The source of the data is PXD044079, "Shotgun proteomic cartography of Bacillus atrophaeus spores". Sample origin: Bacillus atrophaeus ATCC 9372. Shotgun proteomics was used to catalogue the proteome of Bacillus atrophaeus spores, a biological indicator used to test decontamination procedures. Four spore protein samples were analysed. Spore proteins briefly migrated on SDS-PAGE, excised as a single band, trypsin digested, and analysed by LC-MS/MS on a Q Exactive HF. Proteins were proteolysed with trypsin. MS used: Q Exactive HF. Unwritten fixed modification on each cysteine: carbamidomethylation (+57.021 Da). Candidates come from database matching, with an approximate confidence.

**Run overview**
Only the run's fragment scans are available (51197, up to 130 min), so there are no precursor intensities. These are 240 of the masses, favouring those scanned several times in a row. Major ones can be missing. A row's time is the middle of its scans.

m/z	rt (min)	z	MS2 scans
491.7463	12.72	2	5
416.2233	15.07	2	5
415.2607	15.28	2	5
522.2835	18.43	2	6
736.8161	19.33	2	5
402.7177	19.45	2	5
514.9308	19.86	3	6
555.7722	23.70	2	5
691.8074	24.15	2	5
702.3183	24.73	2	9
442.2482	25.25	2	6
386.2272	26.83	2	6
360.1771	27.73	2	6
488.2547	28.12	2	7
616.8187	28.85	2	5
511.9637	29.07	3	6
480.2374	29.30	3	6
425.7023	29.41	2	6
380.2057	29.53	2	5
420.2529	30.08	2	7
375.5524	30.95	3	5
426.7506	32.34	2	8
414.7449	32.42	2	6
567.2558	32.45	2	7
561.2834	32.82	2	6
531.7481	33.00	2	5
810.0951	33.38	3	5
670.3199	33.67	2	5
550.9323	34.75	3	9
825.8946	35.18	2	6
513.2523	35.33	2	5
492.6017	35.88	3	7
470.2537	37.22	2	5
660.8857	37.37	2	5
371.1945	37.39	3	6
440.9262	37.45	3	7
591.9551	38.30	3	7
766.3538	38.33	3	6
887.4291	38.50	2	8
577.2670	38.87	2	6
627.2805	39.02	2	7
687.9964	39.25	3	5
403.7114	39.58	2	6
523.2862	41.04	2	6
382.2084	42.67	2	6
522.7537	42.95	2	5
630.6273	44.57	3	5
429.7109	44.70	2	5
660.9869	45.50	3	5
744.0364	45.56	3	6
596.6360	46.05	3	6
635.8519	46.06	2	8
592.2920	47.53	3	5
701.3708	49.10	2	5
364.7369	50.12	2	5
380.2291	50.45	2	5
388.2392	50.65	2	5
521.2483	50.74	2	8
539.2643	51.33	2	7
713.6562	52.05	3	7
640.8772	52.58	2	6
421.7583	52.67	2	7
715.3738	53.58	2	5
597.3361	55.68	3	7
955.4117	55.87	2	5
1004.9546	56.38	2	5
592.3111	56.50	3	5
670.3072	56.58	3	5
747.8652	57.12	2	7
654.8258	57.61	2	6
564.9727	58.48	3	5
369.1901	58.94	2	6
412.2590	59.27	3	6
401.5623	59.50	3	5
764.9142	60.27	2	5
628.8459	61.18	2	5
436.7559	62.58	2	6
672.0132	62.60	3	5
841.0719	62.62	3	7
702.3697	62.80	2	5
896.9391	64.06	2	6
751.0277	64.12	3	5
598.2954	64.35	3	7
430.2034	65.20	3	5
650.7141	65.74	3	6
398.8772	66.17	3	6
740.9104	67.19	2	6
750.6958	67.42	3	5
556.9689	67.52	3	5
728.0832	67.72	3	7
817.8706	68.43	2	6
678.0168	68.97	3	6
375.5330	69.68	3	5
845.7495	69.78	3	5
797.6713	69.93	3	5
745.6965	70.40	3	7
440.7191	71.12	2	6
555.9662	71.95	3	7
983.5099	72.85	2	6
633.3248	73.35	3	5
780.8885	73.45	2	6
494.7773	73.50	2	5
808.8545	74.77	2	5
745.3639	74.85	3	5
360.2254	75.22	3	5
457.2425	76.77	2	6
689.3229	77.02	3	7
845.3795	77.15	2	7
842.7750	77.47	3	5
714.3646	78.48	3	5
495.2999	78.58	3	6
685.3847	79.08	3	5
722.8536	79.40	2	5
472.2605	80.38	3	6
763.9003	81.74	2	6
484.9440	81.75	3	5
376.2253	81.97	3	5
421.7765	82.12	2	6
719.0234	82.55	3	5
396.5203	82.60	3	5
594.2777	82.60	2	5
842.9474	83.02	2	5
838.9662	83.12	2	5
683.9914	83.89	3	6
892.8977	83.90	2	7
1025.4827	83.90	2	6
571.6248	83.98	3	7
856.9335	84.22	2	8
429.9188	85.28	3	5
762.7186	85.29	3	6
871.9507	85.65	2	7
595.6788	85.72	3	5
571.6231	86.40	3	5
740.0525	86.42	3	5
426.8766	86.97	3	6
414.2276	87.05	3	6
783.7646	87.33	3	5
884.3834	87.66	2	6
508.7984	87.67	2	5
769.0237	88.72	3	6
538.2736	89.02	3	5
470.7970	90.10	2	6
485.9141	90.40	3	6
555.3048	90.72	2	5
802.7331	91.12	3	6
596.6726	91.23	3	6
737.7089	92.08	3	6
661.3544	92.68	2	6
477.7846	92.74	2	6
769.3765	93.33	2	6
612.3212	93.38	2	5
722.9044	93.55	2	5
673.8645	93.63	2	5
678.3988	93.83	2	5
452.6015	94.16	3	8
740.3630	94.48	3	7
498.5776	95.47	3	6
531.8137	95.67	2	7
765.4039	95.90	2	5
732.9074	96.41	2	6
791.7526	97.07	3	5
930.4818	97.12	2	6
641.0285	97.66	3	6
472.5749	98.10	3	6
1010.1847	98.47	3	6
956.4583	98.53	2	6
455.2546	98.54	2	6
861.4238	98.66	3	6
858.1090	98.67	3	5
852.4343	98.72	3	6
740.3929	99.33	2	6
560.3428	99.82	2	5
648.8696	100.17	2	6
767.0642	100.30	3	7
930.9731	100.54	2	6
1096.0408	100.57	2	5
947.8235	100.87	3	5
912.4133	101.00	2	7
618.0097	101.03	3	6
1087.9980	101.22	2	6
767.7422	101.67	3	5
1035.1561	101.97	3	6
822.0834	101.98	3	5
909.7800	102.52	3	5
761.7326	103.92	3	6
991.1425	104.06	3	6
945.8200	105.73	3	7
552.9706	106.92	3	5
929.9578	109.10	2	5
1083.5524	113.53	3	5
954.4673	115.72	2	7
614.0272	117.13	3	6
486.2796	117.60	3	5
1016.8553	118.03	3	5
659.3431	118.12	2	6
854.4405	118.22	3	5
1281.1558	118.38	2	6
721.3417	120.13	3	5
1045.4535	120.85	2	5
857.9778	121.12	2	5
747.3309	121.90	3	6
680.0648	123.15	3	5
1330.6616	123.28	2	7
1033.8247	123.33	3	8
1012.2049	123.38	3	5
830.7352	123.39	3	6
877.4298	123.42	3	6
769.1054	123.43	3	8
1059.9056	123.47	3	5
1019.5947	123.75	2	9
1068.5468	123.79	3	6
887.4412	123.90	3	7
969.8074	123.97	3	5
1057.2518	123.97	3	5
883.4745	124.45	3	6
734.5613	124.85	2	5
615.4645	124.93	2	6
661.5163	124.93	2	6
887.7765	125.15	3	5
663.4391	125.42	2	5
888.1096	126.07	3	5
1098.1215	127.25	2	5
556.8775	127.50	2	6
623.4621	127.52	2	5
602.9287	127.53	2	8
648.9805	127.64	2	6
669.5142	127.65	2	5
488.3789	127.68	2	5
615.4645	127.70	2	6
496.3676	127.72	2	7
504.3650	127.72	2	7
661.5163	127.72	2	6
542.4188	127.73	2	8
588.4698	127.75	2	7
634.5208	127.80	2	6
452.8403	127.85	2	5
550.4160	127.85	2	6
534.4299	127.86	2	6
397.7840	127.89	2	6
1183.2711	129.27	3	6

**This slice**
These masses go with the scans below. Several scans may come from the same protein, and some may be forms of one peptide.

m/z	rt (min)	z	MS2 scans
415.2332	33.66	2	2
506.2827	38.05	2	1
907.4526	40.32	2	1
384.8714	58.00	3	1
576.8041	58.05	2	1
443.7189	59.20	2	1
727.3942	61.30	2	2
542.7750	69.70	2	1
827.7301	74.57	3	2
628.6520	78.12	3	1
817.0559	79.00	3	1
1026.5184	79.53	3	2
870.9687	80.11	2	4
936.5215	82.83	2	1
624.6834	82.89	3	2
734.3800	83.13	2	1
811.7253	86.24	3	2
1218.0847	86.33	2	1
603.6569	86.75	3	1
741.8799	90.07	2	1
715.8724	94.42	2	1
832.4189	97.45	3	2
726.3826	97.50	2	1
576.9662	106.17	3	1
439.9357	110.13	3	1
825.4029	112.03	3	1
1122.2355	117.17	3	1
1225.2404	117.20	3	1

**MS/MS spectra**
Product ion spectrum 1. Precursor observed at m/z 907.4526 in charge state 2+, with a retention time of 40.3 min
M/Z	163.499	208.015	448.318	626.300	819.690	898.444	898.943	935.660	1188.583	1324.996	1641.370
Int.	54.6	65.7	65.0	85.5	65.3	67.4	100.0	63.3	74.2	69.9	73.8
Interpretation: IAGRDTLAFQDHEGQR (60%)
Source protein: Hydroquinone-specific extradiol dioxygenase (BATR1942_04115, A0ABN3Z886), if the peptide is right
Labelled peaks: y5 = 626.300, p-H2O++ = 898.444, p-NH3++ = 898.943, b11 = 1188.583

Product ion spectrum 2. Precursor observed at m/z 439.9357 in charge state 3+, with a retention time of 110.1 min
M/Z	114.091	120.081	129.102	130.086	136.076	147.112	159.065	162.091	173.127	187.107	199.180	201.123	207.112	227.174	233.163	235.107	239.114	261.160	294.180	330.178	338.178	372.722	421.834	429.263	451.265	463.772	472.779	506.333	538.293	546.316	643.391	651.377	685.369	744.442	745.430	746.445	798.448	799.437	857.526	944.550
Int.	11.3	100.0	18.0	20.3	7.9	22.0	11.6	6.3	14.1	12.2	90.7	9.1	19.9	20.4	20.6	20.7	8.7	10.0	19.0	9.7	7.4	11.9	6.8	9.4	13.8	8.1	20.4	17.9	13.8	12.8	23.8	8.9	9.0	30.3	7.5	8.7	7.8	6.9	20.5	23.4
Interpretation: LLFSLTHVLFK (99%)
Source protein: Response regulator aspartate phosphatase (BATR1942_16300, A0ABM5M287)
Labelled peaks: Imm-F = 120.081, y1-H2O = 129.102, y1-NH3 = 130.086, y1 = 147.112, internal SL-CO = 173.127, a2 = 199.180, internal SL = 201.123, internal FS-CO = 207.112, b2 = 227.174, internal LF-CO = 233.163, internal FS = 235.107, internal TH = 239.114, internal LF = 261.160, y2 = 294.180, y6++ = 372.722, y7++ = 429.263, internal LTHV = 451.265, y8-H2O++ = 463.772, y8++ = 472.779, y4 = 506.333, y9++ = 546.316, y5 = 643.391, y6 = 744.442, y7 = 857.526, y8 = 944.550

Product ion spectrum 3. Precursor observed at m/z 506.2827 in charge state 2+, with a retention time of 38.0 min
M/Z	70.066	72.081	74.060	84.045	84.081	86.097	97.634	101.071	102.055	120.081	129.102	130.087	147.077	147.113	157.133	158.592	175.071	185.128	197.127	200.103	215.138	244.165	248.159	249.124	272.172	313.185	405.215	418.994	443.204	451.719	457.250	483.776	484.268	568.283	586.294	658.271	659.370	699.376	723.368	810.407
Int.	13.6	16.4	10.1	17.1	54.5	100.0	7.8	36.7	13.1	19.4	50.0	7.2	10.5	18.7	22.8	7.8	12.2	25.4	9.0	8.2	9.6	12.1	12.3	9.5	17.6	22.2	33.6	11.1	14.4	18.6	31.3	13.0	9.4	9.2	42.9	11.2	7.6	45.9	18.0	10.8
Interpretation: LAQLEGQPR (99%)
Source protein: Response regulator aspartate phosphatase (BATR1942_16300, A0ABM5M287)
Labelled peaks: Imm-P = 70.066, Imm-E-H2O = 84.045, Imm-L/I = 86.097, Imm-Q = 101.071, Imm-E = 102.055, a2 = 157.133, b2 = 185.128, internal AQ = 200.103, y2 = 272.172, b3 = 313.185, y7-H2O++ = 405.215, y4 = 457.250, y5-H2O = 568.283, y5 = 586.294, y6 = 699.376, b7-NH3 = 723.368, y7-NH3 = 810.407

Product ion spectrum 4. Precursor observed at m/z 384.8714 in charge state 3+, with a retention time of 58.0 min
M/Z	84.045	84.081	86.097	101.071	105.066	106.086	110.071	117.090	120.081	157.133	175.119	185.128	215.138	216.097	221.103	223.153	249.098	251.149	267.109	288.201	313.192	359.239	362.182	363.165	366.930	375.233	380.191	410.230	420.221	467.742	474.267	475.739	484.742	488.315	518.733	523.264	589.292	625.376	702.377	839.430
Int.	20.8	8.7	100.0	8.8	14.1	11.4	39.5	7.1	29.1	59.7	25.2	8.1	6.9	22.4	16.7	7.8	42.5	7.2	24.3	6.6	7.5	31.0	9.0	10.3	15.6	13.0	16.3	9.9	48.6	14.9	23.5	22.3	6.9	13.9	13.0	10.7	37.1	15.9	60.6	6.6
Interpretation: ALEHLDDALR (99%)
Source protein: Response regulator aspartate phosphatase (BATR1942_16300, A0ABM5M287)
Labelled peaks: Imm-E-H2O = 84.045, Imm-L/I = 86.097, Imm-H = 110.071, a2 = 157.133, y1 = 175.119, b2 = 185.128, internal HL-CO = 223.153, internal EH-H2O = 249.098, internal HL = 251.149, internal EH = 267.109, y2 = 288.201, y3 = 359.239, internal LEH-H2O = 362.182, internal LEH = 380.191, y7++ = 420.221, y4 = 474.267, y8-H2O++ = 475.739, y8++ = 484.742, y5 = 589.292, y6 = 702.377, y7 = 839.430

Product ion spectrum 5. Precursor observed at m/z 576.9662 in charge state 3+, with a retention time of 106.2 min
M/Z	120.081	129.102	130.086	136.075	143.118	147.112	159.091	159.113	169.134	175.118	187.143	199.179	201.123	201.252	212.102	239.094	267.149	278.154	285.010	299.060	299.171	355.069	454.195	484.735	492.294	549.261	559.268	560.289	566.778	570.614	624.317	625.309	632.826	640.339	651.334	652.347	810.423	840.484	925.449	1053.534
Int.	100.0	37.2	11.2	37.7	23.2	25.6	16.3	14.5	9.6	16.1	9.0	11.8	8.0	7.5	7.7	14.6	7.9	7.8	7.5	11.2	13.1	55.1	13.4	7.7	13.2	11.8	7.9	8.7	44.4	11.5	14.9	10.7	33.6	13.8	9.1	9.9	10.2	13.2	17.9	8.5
Interpretation: GLFFPNKDNGFFAVR (90%)
Source protein: a variant or close relative of ATP-binding teichoic acid transporter component (BATR1942_19690, A0ABN3ZIT1)
Labelled peaks: Imm-F = 120.081, a2 = 143.118, y1 = 175.118, y4 = 492.294, y11-NH3++ = 624.317, y11++ = 632.826, y7 = 810.423, y8 = 925.449, y9 = 1053.534

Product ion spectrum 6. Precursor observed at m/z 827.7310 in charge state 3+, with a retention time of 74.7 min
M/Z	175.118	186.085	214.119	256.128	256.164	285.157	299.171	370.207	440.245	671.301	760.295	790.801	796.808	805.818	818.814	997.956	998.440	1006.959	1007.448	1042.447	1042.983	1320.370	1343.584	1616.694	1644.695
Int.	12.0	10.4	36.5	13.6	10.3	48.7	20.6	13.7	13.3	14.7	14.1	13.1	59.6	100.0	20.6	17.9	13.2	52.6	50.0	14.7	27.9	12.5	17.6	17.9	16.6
Interpretation: VNALAPGTIATESNDDLQEEEHK (90%)
Source protein: Dehydrogenase (BATR1942_20045, A0ABN3ZFS9)
Labelled peaks: b2 = 214.119, internal PGT = 256.128, internal ALA = 256.164, b3 = 285.157, internal NAL = 299.171, internal NALA = 370.207, y5 = 671.301, y18-H2O++ = 997.956, y18-NH3++ = 998.440, y18++ = 1006.959, y11 = 1343.584, y14 = 1644.695

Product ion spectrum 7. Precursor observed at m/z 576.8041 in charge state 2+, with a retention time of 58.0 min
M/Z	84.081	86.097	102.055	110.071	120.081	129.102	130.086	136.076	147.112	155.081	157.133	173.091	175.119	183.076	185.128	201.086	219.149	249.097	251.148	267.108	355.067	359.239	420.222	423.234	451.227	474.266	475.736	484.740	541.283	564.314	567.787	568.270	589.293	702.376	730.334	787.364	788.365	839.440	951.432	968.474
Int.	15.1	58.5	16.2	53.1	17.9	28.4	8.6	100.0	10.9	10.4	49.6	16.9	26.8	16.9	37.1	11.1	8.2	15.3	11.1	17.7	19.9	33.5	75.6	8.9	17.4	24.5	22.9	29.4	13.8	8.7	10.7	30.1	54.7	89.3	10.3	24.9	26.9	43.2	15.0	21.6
The same neutral mass as scan 4, in a different charge state and at about the same time. Recurring here: that scan's y1, y3, y4, y5, y6, y7, y7++ and y8++.
Interpretation: ALEHLDDALR (99%)
Source protein: Response regulator aspartate phosphatase (BATR1942_16300, A0ABM5M287)
Labelled peaks: Imm-L/I = 86.097, Imm-E = 102.055, Imm-H = 110.071, a2 = 157.133, y1 = 175.119, b2 = 185.128, internal EH-H2O = 249.097, internal HL = 251.148, internal EH = 267.108, y3 = 359.239, y7++ = 420.222, a4 = 423.234, b4 = 451.227, y4 = 474.266, y8-H2O++ = 475.736, y8++ = 484.740, y9++ = 541.283, b5 = 564.314, y5 = 589.293, y6 = 702.376, y7 = 839.440, y8 = 968.474

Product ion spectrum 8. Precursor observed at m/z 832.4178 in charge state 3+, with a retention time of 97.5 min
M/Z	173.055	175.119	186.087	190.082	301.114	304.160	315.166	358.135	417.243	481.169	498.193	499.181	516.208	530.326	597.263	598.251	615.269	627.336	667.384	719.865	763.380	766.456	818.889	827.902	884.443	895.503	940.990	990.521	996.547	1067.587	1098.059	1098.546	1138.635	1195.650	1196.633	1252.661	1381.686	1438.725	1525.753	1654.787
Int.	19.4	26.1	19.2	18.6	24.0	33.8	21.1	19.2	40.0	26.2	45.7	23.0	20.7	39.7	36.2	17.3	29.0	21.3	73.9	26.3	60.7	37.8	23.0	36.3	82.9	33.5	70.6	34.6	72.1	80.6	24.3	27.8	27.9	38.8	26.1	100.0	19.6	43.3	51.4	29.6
Interpretation: DGQGSAVILESGEGGAATEVHLIER (99%)
Source protein: Hydroquinone-specific extradiol dioxygenase (BATR1942_04115, A0ABN3Z886)
Labelled peaks: b2 = 173.055, y1 = 175.119, internal GQ = 186.087, b3 = 301.114, y2 = 304.160, internal GSAV = 315.166, b4 = 358.135, y3 = 417.243, b6-H2O = 498.193, b6-NH3 = 499.181, b6 = 516.208, y4 = 530.326, b7-H2O = 597.263, b7-NH3 = 598.251, b7 = 615.269, y5 = 667.384, y14++ = 719.865, y15++ = 763.380, y6 = 766.456, y16-H2O++ = 818.889, y16++ = 827.902, y17++ = 884.443, y7 = 895.503, y18++ = 940.990, y19++ = 990.521, y8 = 996.547, y9 = 1067.587, y22++ = 1098.059, y10 = 1138.635, y11 = 1195.650, y12 = 1252.661, y13 = 1381.686, y14 = 1438.725, y15 = 1525.753, y16 = 1654.787

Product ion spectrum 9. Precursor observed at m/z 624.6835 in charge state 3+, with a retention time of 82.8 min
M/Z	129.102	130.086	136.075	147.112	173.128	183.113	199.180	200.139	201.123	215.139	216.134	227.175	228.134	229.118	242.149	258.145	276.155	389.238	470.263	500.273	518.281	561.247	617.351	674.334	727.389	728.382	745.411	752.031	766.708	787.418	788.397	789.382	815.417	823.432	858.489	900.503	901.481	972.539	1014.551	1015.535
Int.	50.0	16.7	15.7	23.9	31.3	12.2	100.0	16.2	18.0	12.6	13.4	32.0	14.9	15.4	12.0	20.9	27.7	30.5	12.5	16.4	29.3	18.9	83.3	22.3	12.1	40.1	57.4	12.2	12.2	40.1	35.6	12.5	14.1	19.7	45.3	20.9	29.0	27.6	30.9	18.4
Interpretation: LISKDTELNLQVEIEK (99%)
Source protein: Glycosyltransferase (BATR1942_14760, A0ABM5M178)
Labelled peaks: y1-H2O = 129.102, y1-NH3 = 130.086, y1 = 147.112, internal IS-CO = 173.128, internal IS-H2O = 183.113, a2 = 199.180, internal LN-CO = 200.139, internal IS = 201.123, internal SK = 216.134, b2 = 227.175, internal LN = 228.134, internal VE = 229.118, internal LQ = 242.149, y2-H2O = 258.145, y2 = 276.155, y3 = 389.238, internal ELNL = 470.263, y4-H2O = 500.273, y4 = 518.281, y5 = 617.351, y6-H2O = 727.389, y6-NH3 = 728.382, y6 = 745.411, b7 = 787.418, y14++ = 823.432, y7 = 858.489, b8 = 900.503, y8 = 972.539, b9 = 1014.551

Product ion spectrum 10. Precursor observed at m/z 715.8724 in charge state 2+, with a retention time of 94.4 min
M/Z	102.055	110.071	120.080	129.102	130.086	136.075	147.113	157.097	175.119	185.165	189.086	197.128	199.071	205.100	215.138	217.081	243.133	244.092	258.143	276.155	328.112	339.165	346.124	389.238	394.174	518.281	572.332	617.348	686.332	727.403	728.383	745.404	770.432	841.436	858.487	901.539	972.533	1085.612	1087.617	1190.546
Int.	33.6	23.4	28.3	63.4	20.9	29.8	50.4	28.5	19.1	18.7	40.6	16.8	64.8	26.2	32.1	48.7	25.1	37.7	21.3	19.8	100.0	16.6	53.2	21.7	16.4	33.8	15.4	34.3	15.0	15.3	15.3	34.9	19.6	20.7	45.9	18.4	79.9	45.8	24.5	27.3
Relative to scan 9, the neutral mass is about 441.30 Da lighter. Recurring here: that scan's y1, y2, y3, y4, y5, y6, y7 and y8. Shifted by that mass: that scan's b7 to 346.124 (b3 here).
Interpretation: DTELNLQVEIEK (99%)
Source protein: Glycosyltransferase (BATR1942_14760, A0ABM5M178)
Labelled peaks: Imm-E = 102.055, y1-H2O = 129.102, y1-NH3 = 130.086, y1 = 147.113, a2 = 189.086, b2-H2O = 199.071, internal EL-CO = 215.138, b2 = 217.081, internal EL = 243.133, y2-H2O = 258.143, y2 = 276.155, b3-H2O = 328.112, b3 = 346.124, y3 = 389.238, y4 = 518.281, y5 = 617.348, b6 = 686.332, y6-H2O = 727.403, y6-NH3 = 728.383, y6 = 745.404, y7 = 858.487, y8 = 972.533, y9 = 1085.612

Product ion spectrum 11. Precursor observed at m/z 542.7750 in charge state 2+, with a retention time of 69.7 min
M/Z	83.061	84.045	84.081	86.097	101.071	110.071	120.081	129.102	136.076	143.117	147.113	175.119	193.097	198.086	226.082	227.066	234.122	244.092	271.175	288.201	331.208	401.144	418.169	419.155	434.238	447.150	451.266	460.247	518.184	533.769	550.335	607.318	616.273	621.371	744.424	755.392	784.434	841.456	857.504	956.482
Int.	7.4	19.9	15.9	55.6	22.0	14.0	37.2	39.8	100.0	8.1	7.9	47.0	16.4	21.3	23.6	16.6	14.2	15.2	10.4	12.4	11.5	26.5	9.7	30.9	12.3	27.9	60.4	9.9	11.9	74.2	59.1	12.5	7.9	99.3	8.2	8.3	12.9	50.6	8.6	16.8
Interpretation: QDGYAVYLR (99%)
Source protein: Glycosyltransferase (BATR1942_14760, A0ABM5M178)
Labelled peaks: Imm-Q-NH3 = 84.045, Imm-L/I = 86.097, a1 = 101.071, Imm-Y = 136.076, y1 = 175.119, b2-H2O = 226.082, b2-NH3 = 227.066, b2 = 244.092, y2-NH3 = 271.175, y2 = 288.201, y3-NH3 = 434.238, b4-NH3 = 447.150, y3 = 451.266, b5-NH3 = 518.184, p-H2O++ = 533.769, y4 = 550.335, b6-H2O = 616.273, y5 = 621.371, y6 = 784.434, y7 = 841.456, y8 = 956.482

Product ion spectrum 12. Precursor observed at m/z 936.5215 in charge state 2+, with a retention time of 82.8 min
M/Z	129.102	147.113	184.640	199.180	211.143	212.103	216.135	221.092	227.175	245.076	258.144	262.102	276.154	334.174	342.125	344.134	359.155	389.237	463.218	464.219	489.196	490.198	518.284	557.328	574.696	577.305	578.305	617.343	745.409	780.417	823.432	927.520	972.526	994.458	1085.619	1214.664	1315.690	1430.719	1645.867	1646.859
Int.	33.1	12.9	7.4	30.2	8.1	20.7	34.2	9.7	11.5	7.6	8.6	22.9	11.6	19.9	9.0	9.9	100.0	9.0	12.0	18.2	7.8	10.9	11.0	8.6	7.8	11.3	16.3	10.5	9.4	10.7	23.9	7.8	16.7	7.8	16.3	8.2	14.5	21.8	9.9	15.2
The same neutral mass as scan 9, in a different charge state and at about the same time. Recurring here: that scan's y1, y2, y3, y4, y5, y6, y8 and y14++.
Interpretation: LISKDTELNLQVEIEK (99%)
Source protein: Glycosyltransferase (BATR1942_14760, A0ABM5M178)
Labelled peaks: y1-H2O = 129.102, y1 = 147.113, a2 = 199.180, b2 = 227.175, y2-H2O = 258.144, y2 = 276.154, y3 = 389.237, y4 = 518.284, b5 = 557.328, y5 = 617.343, y6 = 745.409, y14++ = 823.432, p-H2O++ = 927.520, y8 = 972.526, y9 = 1085.619, y10 = 1214.664, y11 = 1315.690, y12 = 1430.719, y14 = 1645.867, y14 13C = 1646.859

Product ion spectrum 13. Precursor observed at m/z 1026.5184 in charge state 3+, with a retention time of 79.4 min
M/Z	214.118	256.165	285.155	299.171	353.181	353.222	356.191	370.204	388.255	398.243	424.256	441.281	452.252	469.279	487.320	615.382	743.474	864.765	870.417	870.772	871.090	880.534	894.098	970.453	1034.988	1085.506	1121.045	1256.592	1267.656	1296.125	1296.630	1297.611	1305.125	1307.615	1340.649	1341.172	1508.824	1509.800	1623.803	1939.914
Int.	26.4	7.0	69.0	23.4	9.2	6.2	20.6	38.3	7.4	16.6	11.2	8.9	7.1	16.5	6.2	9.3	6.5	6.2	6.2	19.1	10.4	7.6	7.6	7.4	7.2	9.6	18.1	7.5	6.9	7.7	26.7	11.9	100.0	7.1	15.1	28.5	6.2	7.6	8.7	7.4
Compared with scan 6, this peptide measures about 596.36 Da heavier. Recurring here: scan 6's b2 and b3. Moved by the same mass, divided by the ion's charge: scan 6's y5 to 1267.656 (y10 here), y18++ to 1305.125 (y23++ here).
Interpretation: VNALAPGTIATESNDDLQEEEHKQVQLK (99%)
Source protein: Dehydrogenase (BATR1942_20045, A0ABN3ZFS9)
Labelled peaks: b2 = 214.118, internal ALA = 256.165, b3 = 285.155, internal NAL = 299.171, internal QVQ = 356.191, internal NALA = 370.204, y3 = 388.255, b4 = 398.243, a5 = 441.281, b5-NH3 = 452.252, b5 = 469.279, y4 = 487.320, y5 = 615.382, y6 = 743.474, y7 = 880.534, y16++ = 970.453, y17++ = 1034.988, y18++ = 1085.506, y19++ = 1121.045, y22++ = 1256.592, y10 = 1267.656, b24++ = 1296.125, y23-NH3++ = 1296.630, y23++ = 1305.125, y24++ = 1340.649, y12 = 1508.824, y13 = 1623.803, b19 = 1939.914

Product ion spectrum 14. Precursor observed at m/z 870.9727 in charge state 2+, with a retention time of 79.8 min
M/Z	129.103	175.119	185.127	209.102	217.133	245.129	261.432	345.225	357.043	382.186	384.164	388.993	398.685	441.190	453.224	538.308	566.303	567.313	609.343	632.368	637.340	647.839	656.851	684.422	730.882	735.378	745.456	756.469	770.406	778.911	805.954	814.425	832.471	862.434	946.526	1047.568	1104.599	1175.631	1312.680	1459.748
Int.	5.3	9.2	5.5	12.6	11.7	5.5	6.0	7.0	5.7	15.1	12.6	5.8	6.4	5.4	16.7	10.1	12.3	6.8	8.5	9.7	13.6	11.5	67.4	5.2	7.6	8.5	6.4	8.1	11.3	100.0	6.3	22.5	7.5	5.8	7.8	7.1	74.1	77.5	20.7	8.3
Interpretation: IAPFHAGTNSISSIGLR (99%)
Source protein: Hydroquinone-specific extradiol dioxygenase (BATR1942_04115, A0ABN3Z886)
Labelled peaks: y1 = 175.119, b2 = 185.127, internal HA = 209.102, internal PF-CO = 217.133, internal PF = 245.129, y3 = 345.225, internal PFH = 382.186, internal APFH = 453.224, a5 = 538.308, b5 = 566.303, a6 = 609.343, y6 = 632.368, b6 = 637.340, y13-H2O++ = 647.839, y13++ = 656.851, y7 = 745.456, y15-NH3++ = 770.406, y15++ = 778.911, y16++ = 814.425, y8 = 832.471, y9 = 946.526, y10 = 1047.568, y11 = 1104.599, y12 = 1175.631, y13 = 1312.680, y14 = 1459.748

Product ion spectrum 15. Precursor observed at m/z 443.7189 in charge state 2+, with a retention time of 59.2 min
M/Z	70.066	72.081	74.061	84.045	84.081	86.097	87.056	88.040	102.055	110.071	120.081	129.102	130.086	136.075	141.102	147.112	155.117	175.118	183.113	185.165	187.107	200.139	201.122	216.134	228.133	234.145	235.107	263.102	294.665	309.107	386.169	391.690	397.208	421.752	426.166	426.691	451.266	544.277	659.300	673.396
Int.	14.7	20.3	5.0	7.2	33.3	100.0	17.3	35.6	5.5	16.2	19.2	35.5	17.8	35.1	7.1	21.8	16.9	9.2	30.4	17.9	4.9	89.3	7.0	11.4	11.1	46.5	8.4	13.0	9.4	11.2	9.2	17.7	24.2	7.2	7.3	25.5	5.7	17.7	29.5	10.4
Interpretation: NLDFYSK (99%)
Source protein: Hydroquinone-specific extradiol dioxygenase (BATR1942_04115, A0ABN3Z886)
Labelled peaks: Imm-K-NH3 = 84.081, Imm-L/I = 86.097, a1 = 87.056, Imm-D = 88.040, Imm-F = 120.081, y1-H2O = 129.102, y1-NH3 = 130.086, Imm-Y = 136.075, y1 = 147.112, a2 = 200.139, y2-H2O = 216.134, b2 = 228.133, y2 = 234.145, internal DF-CO = 235.107, internal DF = 263.102, y3 = 397.208, internal DFY = 426.166, y4 = 544.277, y5 = 659.300

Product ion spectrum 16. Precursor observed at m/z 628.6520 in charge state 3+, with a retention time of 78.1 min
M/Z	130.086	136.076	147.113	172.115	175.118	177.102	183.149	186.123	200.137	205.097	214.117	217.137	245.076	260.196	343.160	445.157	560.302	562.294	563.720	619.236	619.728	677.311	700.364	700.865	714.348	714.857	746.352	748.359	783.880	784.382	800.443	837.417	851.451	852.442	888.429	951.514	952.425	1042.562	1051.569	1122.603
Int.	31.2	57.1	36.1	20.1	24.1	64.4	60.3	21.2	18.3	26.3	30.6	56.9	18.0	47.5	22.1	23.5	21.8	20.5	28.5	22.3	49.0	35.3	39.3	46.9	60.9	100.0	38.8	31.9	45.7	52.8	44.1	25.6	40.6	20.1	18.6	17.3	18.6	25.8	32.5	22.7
Interpretation: GFIADEEATVYKGQDLK (99%)
Source protein: ATP-binding teichoic acid transporter component (BATR1942_19690, A0ABN3ZIT1)
Labelled peaks: y1-NH3 = 130.086, Imm-Y = 136.076, y1 = 147.113, a2 = 177.102, b2 = 205.097, y2 = 260.196, y5 = 560.302, b14-H2O++ = 746.352, y13++ = 748.359, y14++ = 783.880, y14++ 13C = 784.382, y7 = 851.451, y9 = 1051.569, y10 = 1122.603

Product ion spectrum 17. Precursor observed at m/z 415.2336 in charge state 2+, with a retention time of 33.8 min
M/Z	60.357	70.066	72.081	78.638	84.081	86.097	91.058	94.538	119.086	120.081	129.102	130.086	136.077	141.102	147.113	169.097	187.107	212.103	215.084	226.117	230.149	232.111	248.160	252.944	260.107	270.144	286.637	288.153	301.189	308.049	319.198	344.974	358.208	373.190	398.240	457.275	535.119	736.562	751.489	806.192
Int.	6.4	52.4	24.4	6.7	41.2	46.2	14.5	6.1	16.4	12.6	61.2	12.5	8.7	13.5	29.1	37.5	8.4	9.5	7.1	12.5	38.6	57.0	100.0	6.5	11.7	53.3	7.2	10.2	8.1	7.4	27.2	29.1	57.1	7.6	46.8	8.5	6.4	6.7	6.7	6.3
Interpretation: CVIVPNK (98%)
Source protein: Phosphoglycolate phosphatase (BATR1942_02215, A0ABN3Z614)
Labelled peaks: Imm-P = 70.066, Imm-V = 72.081, Imm-K-NH3 = 84.081, Imm-L/I = 86.097, y1-H2O = 129.102, y1-NH3 = 130.086, y1 = 147.113, a2 = 232.111, b2 = 260.107, y3 = 358.208, b3 = 373.190, y4 = 457.275

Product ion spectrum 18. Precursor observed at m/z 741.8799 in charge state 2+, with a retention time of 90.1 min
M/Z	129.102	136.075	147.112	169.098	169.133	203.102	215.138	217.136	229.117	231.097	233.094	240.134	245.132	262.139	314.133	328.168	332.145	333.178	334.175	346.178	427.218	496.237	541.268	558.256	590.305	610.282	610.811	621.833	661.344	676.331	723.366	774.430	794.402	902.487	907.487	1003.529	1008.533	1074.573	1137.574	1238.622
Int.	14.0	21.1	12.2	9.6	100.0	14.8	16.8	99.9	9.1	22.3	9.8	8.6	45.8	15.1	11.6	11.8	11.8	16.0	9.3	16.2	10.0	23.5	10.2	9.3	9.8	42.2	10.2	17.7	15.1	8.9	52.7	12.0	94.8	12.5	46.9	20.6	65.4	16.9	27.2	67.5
Interpretation: LMTETLALNYADK (99%)
Source protein: Dehydrogenase (BATR1942_20045, A0ABN3ZFS9)
Labelled peaks: y1-H2O = 129.102, Imm-Y = 136.075, y1 = 147.112, internal TE-CO = 203.102, internal TL = 215.138, a2 = 217.136, internal TE = 231.097, internal MT = 233.094, b2 = 245.132, y2 = 262.139, internal TET-H2O = 314.133, b3-H2O = 328.168, internal TET = 332.145, y3 = 333.178, b3 = 346.178, y4 = 496.237, b5-H2O = 558.256, y5 = 610.282, y11-H2O++ = 610.811, y12-H2O++ = 676.331, y6 = 723.366, y7 = 794.402, y8 = 907.487, y9 = 1008.533, y10 = 1137.574, y11 = 1238.622

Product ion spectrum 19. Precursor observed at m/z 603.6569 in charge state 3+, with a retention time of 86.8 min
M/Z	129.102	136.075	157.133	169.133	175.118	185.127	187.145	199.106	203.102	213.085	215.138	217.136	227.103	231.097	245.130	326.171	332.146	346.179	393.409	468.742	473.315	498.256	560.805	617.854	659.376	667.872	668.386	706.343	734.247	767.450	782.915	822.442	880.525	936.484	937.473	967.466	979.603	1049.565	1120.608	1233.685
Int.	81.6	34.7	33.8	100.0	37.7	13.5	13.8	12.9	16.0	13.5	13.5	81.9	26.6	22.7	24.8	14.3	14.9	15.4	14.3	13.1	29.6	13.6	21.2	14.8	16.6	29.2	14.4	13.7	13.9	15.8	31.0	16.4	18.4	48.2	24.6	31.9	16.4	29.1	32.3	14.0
Relative to scan 18, this peptide measures about 326.20 Da heavier. The peaks in common include scan 18's b2 and b3. Shifted by that mass: that scan's y1 to 473.315 (y4 here), y3 to 659.376 (y6 here), y4 to 822.442 (y7 here), y5 to 936.484 (y8 here), y6 to 1049.565 (y9 here).
Interpretation: LMTETLALNYADKGIR (99%)
Source protein: Dehydrogenase (BATR1942_20045, A0ABN3ZFS9)
Labelled peaks: Imm-Y = 136.075, internal LA-CO = 157.133, y1 = 175.118, internal LA = 185.127, internal TL-CO = 187.145, internal TE-CO = 203.102, internal TE-H2O = 213.085, internal TL = 215.138, a2 = 217.136, internal TE = 231.097, b2 = 245.130, b3 = 346.179, y8++ = 468.742, y4 = 473.315, y10++ = 560.805, y6 = 659.376, y12++ = 667.872, y14++ = 782.915, y7 = 822.442, y8 = 936.484, y9 = 1049.565, y10 = 1120.608, y11 = 1233.685

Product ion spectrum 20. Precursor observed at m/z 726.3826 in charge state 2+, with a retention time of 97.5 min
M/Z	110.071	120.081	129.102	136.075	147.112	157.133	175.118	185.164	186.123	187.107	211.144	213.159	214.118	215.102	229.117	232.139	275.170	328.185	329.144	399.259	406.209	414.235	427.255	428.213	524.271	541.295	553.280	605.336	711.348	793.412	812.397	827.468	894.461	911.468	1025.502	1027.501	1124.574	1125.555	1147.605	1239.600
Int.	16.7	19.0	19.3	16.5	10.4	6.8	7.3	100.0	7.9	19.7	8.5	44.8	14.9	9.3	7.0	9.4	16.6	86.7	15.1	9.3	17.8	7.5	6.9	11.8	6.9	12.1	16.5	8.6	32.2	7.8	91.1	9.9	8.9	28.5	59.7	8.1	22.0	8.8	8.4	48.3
Interpretation: VIDVNVTGTFMGAK (99%)
Source protein: Dehydrogenase (BATR1942_20045, A0ABN3ZFS9)
Labelled peaks: Imm-F = 120.081, y1-H2O = 129.102, y1 = 147.112, a2 = 185.164, internal VN-CO = 186.123, internal DV-CO = 187.107, b2 = 213.159, internal VN = 214.118, internal DV = 215.102, internal ID = 229.117, y3 = 275.170, b3 = 328.185, internal DVN = 329.144, a4 = 399.259, y4 = 406.209, internal VNVT = 414.235, b4 = 427.255, internal DVNV = 428.213, b5-NH3 = 524.271, b5 = 541.295, y5 = 553.280, y7 = 711.348, y8 = 812.397, y9 = 911.468, y10 = 1025.502, y11 = 1124.574, y12 = 1239.600

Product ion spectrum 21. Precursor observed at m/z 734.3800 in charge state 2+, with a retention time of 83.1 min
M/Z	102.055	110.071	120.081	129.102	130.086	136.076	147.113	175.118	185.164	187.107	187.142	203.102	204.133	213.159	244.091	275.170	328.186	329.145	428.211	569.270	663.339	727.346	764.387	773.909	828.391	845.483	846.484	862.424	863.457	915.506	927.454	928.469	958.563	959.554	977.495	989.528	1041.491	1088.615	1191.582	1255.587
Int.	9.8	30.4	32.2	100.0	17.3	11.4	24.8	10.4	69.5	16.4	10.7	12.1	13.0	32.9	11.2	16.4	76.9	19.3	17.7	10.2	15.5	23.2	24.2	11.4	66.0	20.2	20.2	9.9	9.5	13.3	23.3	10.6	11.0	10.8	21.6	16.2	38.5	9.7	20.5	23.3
Against scan 20, this peptide measures about 15.99 Da heavier. Recurring here: that scan's b2, b3, y1 and y3. Moved by the same mass: that scan's y5 to 569.270, y7 to 727.346, y8 to 828.391, y9 to 927.454, y10 to 1041.491.
Interpretation: VIDVNVTGTFM[Oxidation]GAK (99%)
Source protein: Dehydrogenase (BATR1942_20045, A0ABN3ZFS9)
Labelled peaks: Imm-F = 120.081, y1-H2O = 129.102, y1-NH3 = 130.086, y1 = 147.113, a2 = 185.164, b2 = 213.159, y3 = 275.170, b3 = 328.186, internal DVN = 329.145, internal DVNV = 428.211, y5 = 569.270, y7-CH4SO = 663.339, y7 = 727.346, y8-CH4SO = 764.387, y8 = 828.391, y9-CH4SO = 863.457, y9 = 927.454, y10-CH4SO = 977.495, y10 = 1041.491, y12 = 1255.587

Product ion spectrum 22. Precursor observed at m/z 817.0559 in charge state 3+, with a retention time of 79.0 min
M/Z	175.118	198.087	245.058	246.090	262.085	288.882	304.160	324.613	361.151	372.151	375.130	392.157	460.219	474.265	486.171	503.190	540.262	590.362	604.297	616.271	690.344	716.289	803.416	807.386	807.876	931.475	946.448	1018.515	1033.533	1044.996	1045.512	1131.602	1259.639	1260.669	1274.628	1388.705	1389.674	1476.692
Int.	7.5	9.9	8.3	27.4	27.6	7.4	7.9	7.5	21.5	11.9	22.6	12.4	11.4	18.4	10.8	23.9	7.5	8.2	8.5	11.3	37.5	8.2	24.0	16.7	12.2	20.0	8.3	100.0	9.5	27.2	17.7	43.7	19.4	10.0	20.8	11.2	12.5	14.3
Interpretation: M[Oxidation]NVVVNYHSDPSGAEETIETIK (90%)
Source protein: Dehydrogenase (BATR1942_20045, A0ABN3ZFS9)
Labelled peaks: b2-CH4SO = 198.087, b2-NH3 = 245.058, b2 = 262.085, b3 = 361.151, b4 = 460.219, y15++ = 807.386, y9 = 1033.533, y19++ = 1044.996, y12 = 1274.628, y13 = 1389.674, y14 = 1476.692

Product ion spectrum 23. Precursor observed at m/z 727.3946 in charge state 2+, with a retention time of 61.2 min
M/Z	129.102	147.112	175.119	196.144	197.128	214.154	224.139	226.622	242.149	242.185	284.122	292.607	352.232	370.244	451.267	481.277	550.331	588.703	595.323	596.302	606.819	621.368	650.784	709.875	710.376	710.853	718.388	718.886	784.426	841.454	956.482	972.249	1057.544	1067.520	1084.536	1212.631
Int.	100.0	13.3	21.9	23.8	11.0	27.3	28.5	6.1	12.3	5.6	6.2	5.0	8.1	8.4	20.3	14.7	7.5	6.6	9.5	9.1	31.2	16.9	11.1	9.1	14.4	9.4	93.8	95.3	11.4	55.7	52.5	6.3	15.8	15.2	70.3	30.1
Relative to scan 11, this peptide measures about 369.24 Da heavier. The peaks in common include that scan's y1, y3, y4, y5, y6, y7 and y8.
Interpretation: QLKQDGYAVYLR (99%)
Source protein: Glycosyltransferase (BATR1942_14760, A0ABM5M178)
Labelled peaks: y1 = 175.119, a2 = 214.154, b2-H2O = 224.139, b2 = 242.149, internal LK = 242.185, b3-H2O = 352.232, b3 = 370.244, y3 = 451.267, b4-NH3 = 481.277, y4 = 550.331, b5-H2O = 595.323, b5-NH3 = 596.302, y10++ = 606.819, y5 = 621.368, p-H2O++ = 718.388, p-NH3++ = 718.886, y6 = 784.426, y7 = 841.454, y8 = 956.482, y9-NH3 = 1067.520, y9 = 1084.536, y10 = 1212.631

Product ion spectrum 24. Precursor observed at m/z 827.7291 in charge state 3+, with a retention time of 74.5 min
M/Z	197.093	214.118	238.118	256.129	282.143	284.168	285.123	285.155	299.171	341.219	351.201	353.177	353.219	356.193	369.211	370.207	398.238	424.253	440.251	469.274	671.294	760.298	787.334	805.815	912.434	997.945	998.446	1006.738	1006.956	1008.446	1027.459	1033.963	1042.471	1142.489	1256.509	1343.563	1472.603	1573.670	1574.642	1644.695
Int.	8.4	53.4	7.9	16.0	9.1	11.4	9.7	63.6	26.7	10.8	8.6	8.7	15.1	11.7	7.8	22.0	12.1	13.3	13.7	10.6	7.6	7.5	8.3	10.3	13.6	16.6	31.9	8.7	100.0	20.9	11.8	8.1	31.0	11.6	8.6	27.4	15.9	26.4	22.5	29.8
Same precursor as scan 6 and at about the same time. The peaks in common include scan 6's b2, b3, y5, y11, y14 and y18++.
Interpretation: VNALAPGTIATESNDDLQEEEHK (99%)
Source protein: Dehydrogenase (BATR1942_20045, A0ABN3ZFS9)
Labelled peaks: b2-NH3 = 197.093, b2 = 214.118, internal PGT-H2O = 238.118, internal PGT = 256.129, y2 = 284.168, b3 = 285.155, internal NAL = 299.171, internal ALAP = 353.219, internal PGTI = 369.211, internal NALA = 370.207, b4 = 398.238, internal PGTIA = 440.251, b5 = 469.274, y5 = 671.294, y13++ = 787.334, y7 = 912.434, y18-H2O++ = 997.945, y18-NH3++ = 998.446, y18++ = 1006.956, y8 = 1027.459, y19-NH3++ = 1033.963, y19++ = 1042.471, y9 = 1142.489, y10 = 1256.509, y11 = 1343.563, y12 = 1472.603, y13 = 1573.670, y14 = 1644.695

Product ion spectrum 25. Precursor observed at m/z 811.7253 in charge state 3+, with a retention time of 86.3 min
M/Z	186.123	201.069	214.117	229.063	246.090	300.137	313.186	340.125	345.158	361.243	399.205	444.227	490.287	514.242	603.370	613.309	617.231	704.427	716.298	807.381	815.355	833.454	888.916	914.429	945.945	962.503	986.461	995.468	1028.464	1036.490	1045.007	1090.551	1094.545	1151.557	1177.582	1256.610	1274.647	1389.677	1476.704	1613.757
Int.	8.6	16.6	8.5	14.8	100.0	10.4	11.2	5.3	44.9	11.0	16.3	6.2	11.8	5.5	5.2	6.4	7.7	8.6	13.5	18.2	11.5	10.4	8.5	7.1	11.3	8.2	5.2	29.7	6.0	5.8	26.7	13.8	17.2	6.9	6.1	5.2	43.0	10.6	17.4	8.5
Against scan 22, this peptide measures about 15.99 Da lighter. The peaks in common include that scan's y12, y13, y14, y15++ and y19++. Shifted by that mass: that scan's b2 to 246.090, b3 to 345.158, b4 to 444.227.
Interpretation: MNVVVNYHSDPSGAEETIETIK (99%)
Source protein: Dehydrogenase (BATR1942_20045, A0ABN3ZFS9)
Labelled peaks: internal NV-CO = 186.123, internal NV = 214.117, b2-NH3 = 229.063, b2 = 246.090, internal NVV = 313.186, internal HSD = 340.125, b3 = 345.158, y3 = 361.243, b4 = 444.227, y4 = 490.287, b9-NH3++ = 514.242, y5 = 603.370, y6 = 704.427, y15++ = 807.381, y7 = 833.454, y16++ = 888.916, y17++ = 945.945, y8 = 962.503, y18-H2O++ = 986.461, y18++ = 995.468, b19-NH3++ = 1028.464, y19-NH3++ = 1036.490, y19++ = 1045.007, y10 = 1090.551, y20++ = 1094.545, y21++ = 1151.557, y11 = 1177.582, y12 = 1274.647, y13 = 1389.677, y14 = 1476.704, y15 = 1613.757

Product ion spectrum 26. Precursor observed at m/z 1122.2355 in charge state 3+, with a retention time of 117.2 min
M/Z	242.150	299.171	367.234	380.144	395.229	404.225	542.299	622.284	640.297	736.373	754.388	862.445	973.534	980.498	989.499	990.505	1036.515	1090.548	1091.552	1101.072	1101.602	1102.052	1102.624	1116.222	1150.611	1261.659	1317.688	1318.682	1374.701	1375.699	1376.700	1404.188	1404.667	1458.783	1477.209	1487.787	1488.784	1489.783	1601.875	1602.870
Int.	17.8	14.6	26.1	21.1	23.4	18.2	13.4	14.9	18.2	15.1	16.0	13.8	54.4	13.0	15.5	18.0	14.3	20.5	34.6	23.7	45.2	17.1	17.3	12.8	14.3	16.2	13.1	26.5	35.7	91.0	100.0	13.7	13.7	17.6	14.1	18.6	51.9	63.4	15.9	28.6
Interpretation: QIGLFDDFEVIQTADDVEEVKPNPELYLK (90%)
Source protein: Phosphoglycolate phosphatase (BATR1942_02215, A0ABN3Z614)
Labelled peaks: b2 = 242.150, b3 = 299.171, b4-NH3 = 395.229, b5-NH3 = 542.299, y8 = 973.534, y17++ = 980.498, y19++ = 1101.072, p-H2O+++ = 1116.222, y20++ = 1150.611, y12 = 1458.783, y25++ = 1477.209

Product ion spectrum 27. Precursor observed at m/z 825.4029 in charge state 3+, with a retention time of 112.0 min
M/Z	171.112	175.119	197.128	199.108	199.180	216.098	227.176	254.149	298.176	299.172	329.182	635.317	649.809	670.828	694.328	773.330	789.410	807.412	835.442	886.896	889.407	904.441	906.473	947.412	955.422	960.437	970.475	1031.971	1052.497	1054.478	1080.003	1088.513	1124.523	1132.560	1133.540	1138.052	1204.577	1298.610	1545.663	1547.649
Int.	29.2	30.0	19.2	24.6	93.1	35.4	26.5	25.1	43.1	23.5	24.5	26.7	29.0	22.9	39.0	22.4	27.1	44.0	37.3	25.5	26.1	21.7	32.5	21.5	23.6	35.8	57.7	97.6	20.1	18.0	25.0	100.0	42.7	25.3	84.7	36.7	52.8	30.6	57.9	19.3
Interpretation: LIGSALFNIGNCYFDKEELDR (90%)
Source protein: Response regulator aspartate phosphatase (BATR1942_16300, A0ABM5M287)
Labelled peaks: y1 = 175.119, a2 = 199.180, internal GSA = 216.098, b2 = 227.176, internal IGSA = 329.182, y12++ = 773.330, y6 = 789.410, y14++ = 886.896, y7 = 904.441, y15++ = 960.437, y17++ = 1052.497, y19++ = 1124.523, y12 = 1545.663

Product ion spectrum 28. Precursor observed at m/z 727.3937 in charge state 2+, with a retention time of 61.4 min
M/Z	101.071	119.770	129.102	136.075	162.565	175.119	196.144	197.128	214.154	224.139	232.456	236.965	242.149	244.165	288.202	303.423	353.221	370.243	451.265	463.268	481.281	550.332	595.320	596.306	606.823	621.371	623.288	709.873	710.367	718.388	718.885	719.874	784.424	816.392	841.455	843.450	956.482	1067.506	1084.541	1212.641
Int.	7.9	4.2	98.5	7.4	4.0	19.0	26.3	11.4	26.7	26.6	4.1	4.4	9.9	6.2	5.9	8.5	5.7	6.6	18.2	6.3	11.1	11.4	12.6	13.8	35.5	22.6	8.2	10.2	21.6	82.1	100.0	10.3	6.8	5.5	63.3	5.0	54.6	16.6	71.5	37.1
Same precursor as scan 23 and at about the same time. The peaks in common include that scan's y3, y4, y5, y7, y8, y9, y10 and y10++.
Interpretation: QLKQDGYAVYLR (99%)
Source protein: Glycosyltransferase (BATR1942_14760, A0ABM5M178)
Labelled peaks: a1 = 101.071, Imm-Y = 136.075, y1 = 175.119, a2 = 214.154, b2-H2O = 224.139, b2 = 242.149, y2 = 288.202, b3-NH3 = 353.221, b3 = 370.243, y3 = 451.265, b4-NH3 = 481.281, y4 = 550.332, b5-H2O = 595.320, b5-NH3 = 596.306, y10++ = 606.823, y5 = 621.371, p-H2O++ = 718.388, p-NH3++ = 718.885, b7-NH3 = 816.392, y7 = 841.455, y8 = 956.482, y9-NH3 = 1067.506, y9 = 1084.541, y10 = 1212.641

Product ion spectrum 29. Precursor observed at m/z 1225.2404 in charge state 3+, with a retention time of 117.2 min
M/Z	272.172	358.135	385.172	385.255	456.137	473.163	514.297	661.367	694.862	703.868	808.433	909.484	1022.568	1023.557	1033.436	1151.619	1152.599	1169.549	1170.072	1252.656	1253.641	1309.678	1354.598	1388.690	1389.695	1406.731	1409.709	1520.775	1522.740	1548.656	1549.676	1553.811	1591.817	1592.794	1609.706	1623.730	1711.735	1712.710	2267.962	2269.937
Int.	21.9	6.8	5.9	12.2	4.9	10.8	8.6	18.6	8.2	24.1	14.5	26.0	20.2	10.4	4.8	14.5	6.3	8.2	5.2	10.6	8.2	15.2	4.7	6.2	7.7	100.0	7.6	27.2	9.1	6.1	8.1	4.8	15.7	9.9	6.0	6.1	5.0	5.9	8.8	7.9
Interpretation: SVNQDDPTMYHLFYGDQAANPGTELTFFEIPR (90%)
Source protein: Hydroquinone-specific extradiol dioxygenase (BATR1942_04115, A0ABN3Z886)
Labelled peaks: y2 = 272.172, internal NQD = 358.135, internal PGTE = 385.172, y3 = 385.255, internal NQDD = 473.163, y4 = 514.297, y5 = 661.367, y12-H2O++ = 694.862, y12++ = 703.868, y6 = 808.433, y7 = 909.484, y8 = 1022.568, b18-NH3++ = 1033.436, y9 = 1151.619, y10 = 1252.656, y11 = 1309.678, y12-NH3 = 1389.695, y12 = 1406.731, y13 = 1520.775, y14 = 1591.817, b14 = 1711.735, b20 = 2267.962

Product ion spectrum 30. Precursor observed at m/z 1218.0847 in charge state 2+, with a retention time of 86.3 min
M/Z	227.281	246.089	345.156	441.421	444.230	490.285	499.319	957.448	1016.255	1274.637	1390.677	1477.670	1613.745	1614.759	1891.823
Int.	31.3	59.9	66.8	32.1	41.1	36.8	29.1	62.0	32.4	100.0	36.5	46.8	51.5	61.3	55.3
Interpretation: MNVVVNYHSDPSGAEETIETIK selected as M+2 (85%)
Source protein: Dehydrogenase (BATR1942_20045, A0ABN3ZFS9)
Labelled peaks: b2 = 246.089, b3 = 345.156, b4 = 444.230, y4 = 490.285, b8 = 957.448, y12 = 1274.637, y15 = 1613.745, y15 13C = 1614.759

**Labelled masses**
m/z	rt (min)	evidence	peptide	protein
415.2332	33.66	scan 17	CVIVPNK	Phosphoglycolate phosphatase (A0ABN3Z614)
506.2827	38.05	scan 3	LAQLEGQPR	Response regulator aspartate phosphatase (A0ABM5M287)
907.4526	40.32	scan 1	IAGRDTLAFQDHEGQR (uncertain)	Hydroquinone-specific extradiol dioxygenase (A0ABN3Z886), if the peptide is right
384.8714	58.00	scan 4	ALEHLDDALR	Response regulator aspartate phosphatase (A0ABM5M287)
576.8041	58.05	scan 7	ALEHLDDALR	Response regulator aspartate phosphatase (A0ABM5M287)
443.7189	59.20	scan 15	NLDFYSK	Hydroquinone-specific extradiol dioxygenase (A0ABN3Z886)
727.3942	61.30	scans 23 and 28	QLKQDGYAVYLR	Glycosyltransferase (A0ABM5M178)
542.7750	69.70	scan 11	QDGYAVYLR	Glycosyltransferase (A0ABM5M178)
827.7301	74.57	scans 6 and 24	VNALAPGTIATESNDDLQEEEHK	Dehydrogenase (A0ABN3ZFS9)
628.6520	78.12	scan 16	GFIADEEATVYKGQDLK	ATP-binding teichoic acid transporter component (A0ABN3ZIT1)
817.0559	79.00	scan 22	M[Oxidation]NVVVNYHSDPSGAEETIETIK	Dehydrogenase (A0ABN3ZFS9)
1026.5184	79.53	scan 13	VNALAPGTIATESNDDLQEEEHKQVQLK	Dehydrogenase (A0ABN3ZFS9)
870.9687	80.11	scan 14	IAPFHAGTNSISSIGLR	Hydroquinone-specific extradiol dioxygenase (A0ABN3Z886)
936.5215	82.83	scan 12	LISKDTELNLQVEIEK	Glycosyltransferase (A0ABM5M178)
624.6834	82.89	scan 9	LISKDTELNLQVEIEK	Glycosyltransferase (A0ABM5M178)
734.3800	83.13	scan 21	VIDVNVTGTFM[Oxidation]GAK	Dehydrogenase (A0ABN3ZFS9)
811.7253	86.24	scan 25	MNVVVNYHSDPSGAEETIETIK	Dehydrogenase (A0ABN3ZFS9)
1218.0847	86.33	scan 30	MNVVVNYHSDPSGAEETIETIK selected as M+2	Dehydrogenase (A0ABN3ZFS9)
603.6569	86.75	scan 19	LMTETLALNYADKGIR	Dehydrogenase (A0ABN3ZFS9)
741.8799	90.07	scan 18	LMTETLALNYADK	Dehydrogenase (A0ABN3ZFS9)
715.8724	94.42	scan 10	DTELNLQVEIEK	Glycosyltransferase (A0ABM5M178)
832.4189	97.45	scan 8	DGQGSAVILESGEGGAATEVHLIER	Hydroquinone-specific extradiol dioxygenase (A0ABN3Z886)
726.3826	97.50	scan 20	VIDVNVTGTFMGAK	Dehydrogenase (A0ABN3ZFS9)
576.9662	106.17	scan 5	GLFFPNKDNGFFAVR	a variant or close relative of ATP-binding teichoic acid transporter component (A0ABN3ZIT1)
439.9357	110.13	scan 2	LLFSLTHVLFK	Response regulator aspartate phosphatase (A0ABM5M287)
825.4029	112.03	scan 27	LIGSALFNIGNCYFDKEELDR	Response regulator aspartate phosphatase (A0ABM5M287)
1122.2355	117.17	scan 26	QIGLFDDFEVIQTADDVEEVKPNPELYLK	Phosphoglycolate phosphatase (A0ABN3Z614)
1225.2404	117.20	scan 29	SVNQDDPTMYHLFYGDQAANPGTELTFFEIPR	Hydroquinone-specific extradiol dioxygenase (A0ABN3Z886)

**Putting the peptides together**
- Scans 2, 3, 4, 7 and 27: 4 peptides of Response regulator aspartate phosphatase (BATR1942_16300, A0ABM5M287). These scans cover residues 200-239 and 262-272 of its 377 residues.
- Scans 5 and 16: 2 peptides of ATP-binding teichoic acid transporter component (BATR1942_19690, A0ABN3ZIT1) or of its close relatives.
- Scans 6, 13, 18, 19, 20, 21, 22, 24, 25 and 30: 6 peptides of Dehydrogenase (BATR1942_20045, A0ABN3ZFS9). These scans cover residues 32-53, 113-126 and 168-211 of its 258 residues.
- Scans 8, 14, 15 and 29: 4 peptides of Hydroquinone-specific extradiol dioxygenase (BATR1942_04115, A0ABN3Z886). These scans cover residues 19-25, 35-83 and 187-211 of its 316 residues. Scan 1 may belong here too.
- Scans 9, 10, 11, 12, 23 and 28: 4 peptides of Glycosyltransferase (BATR1942_14760, A0ABM5M178). These scans cover residues 462-473 and 481-496 of its 520 residues.
- Scans 17 and 26: 2 peptides of Phosphoglycolate phosphatase (BATR1942_02215, A0ABN3Z614). These scans cover residues 121-149 and 181-187 of its 220 residues.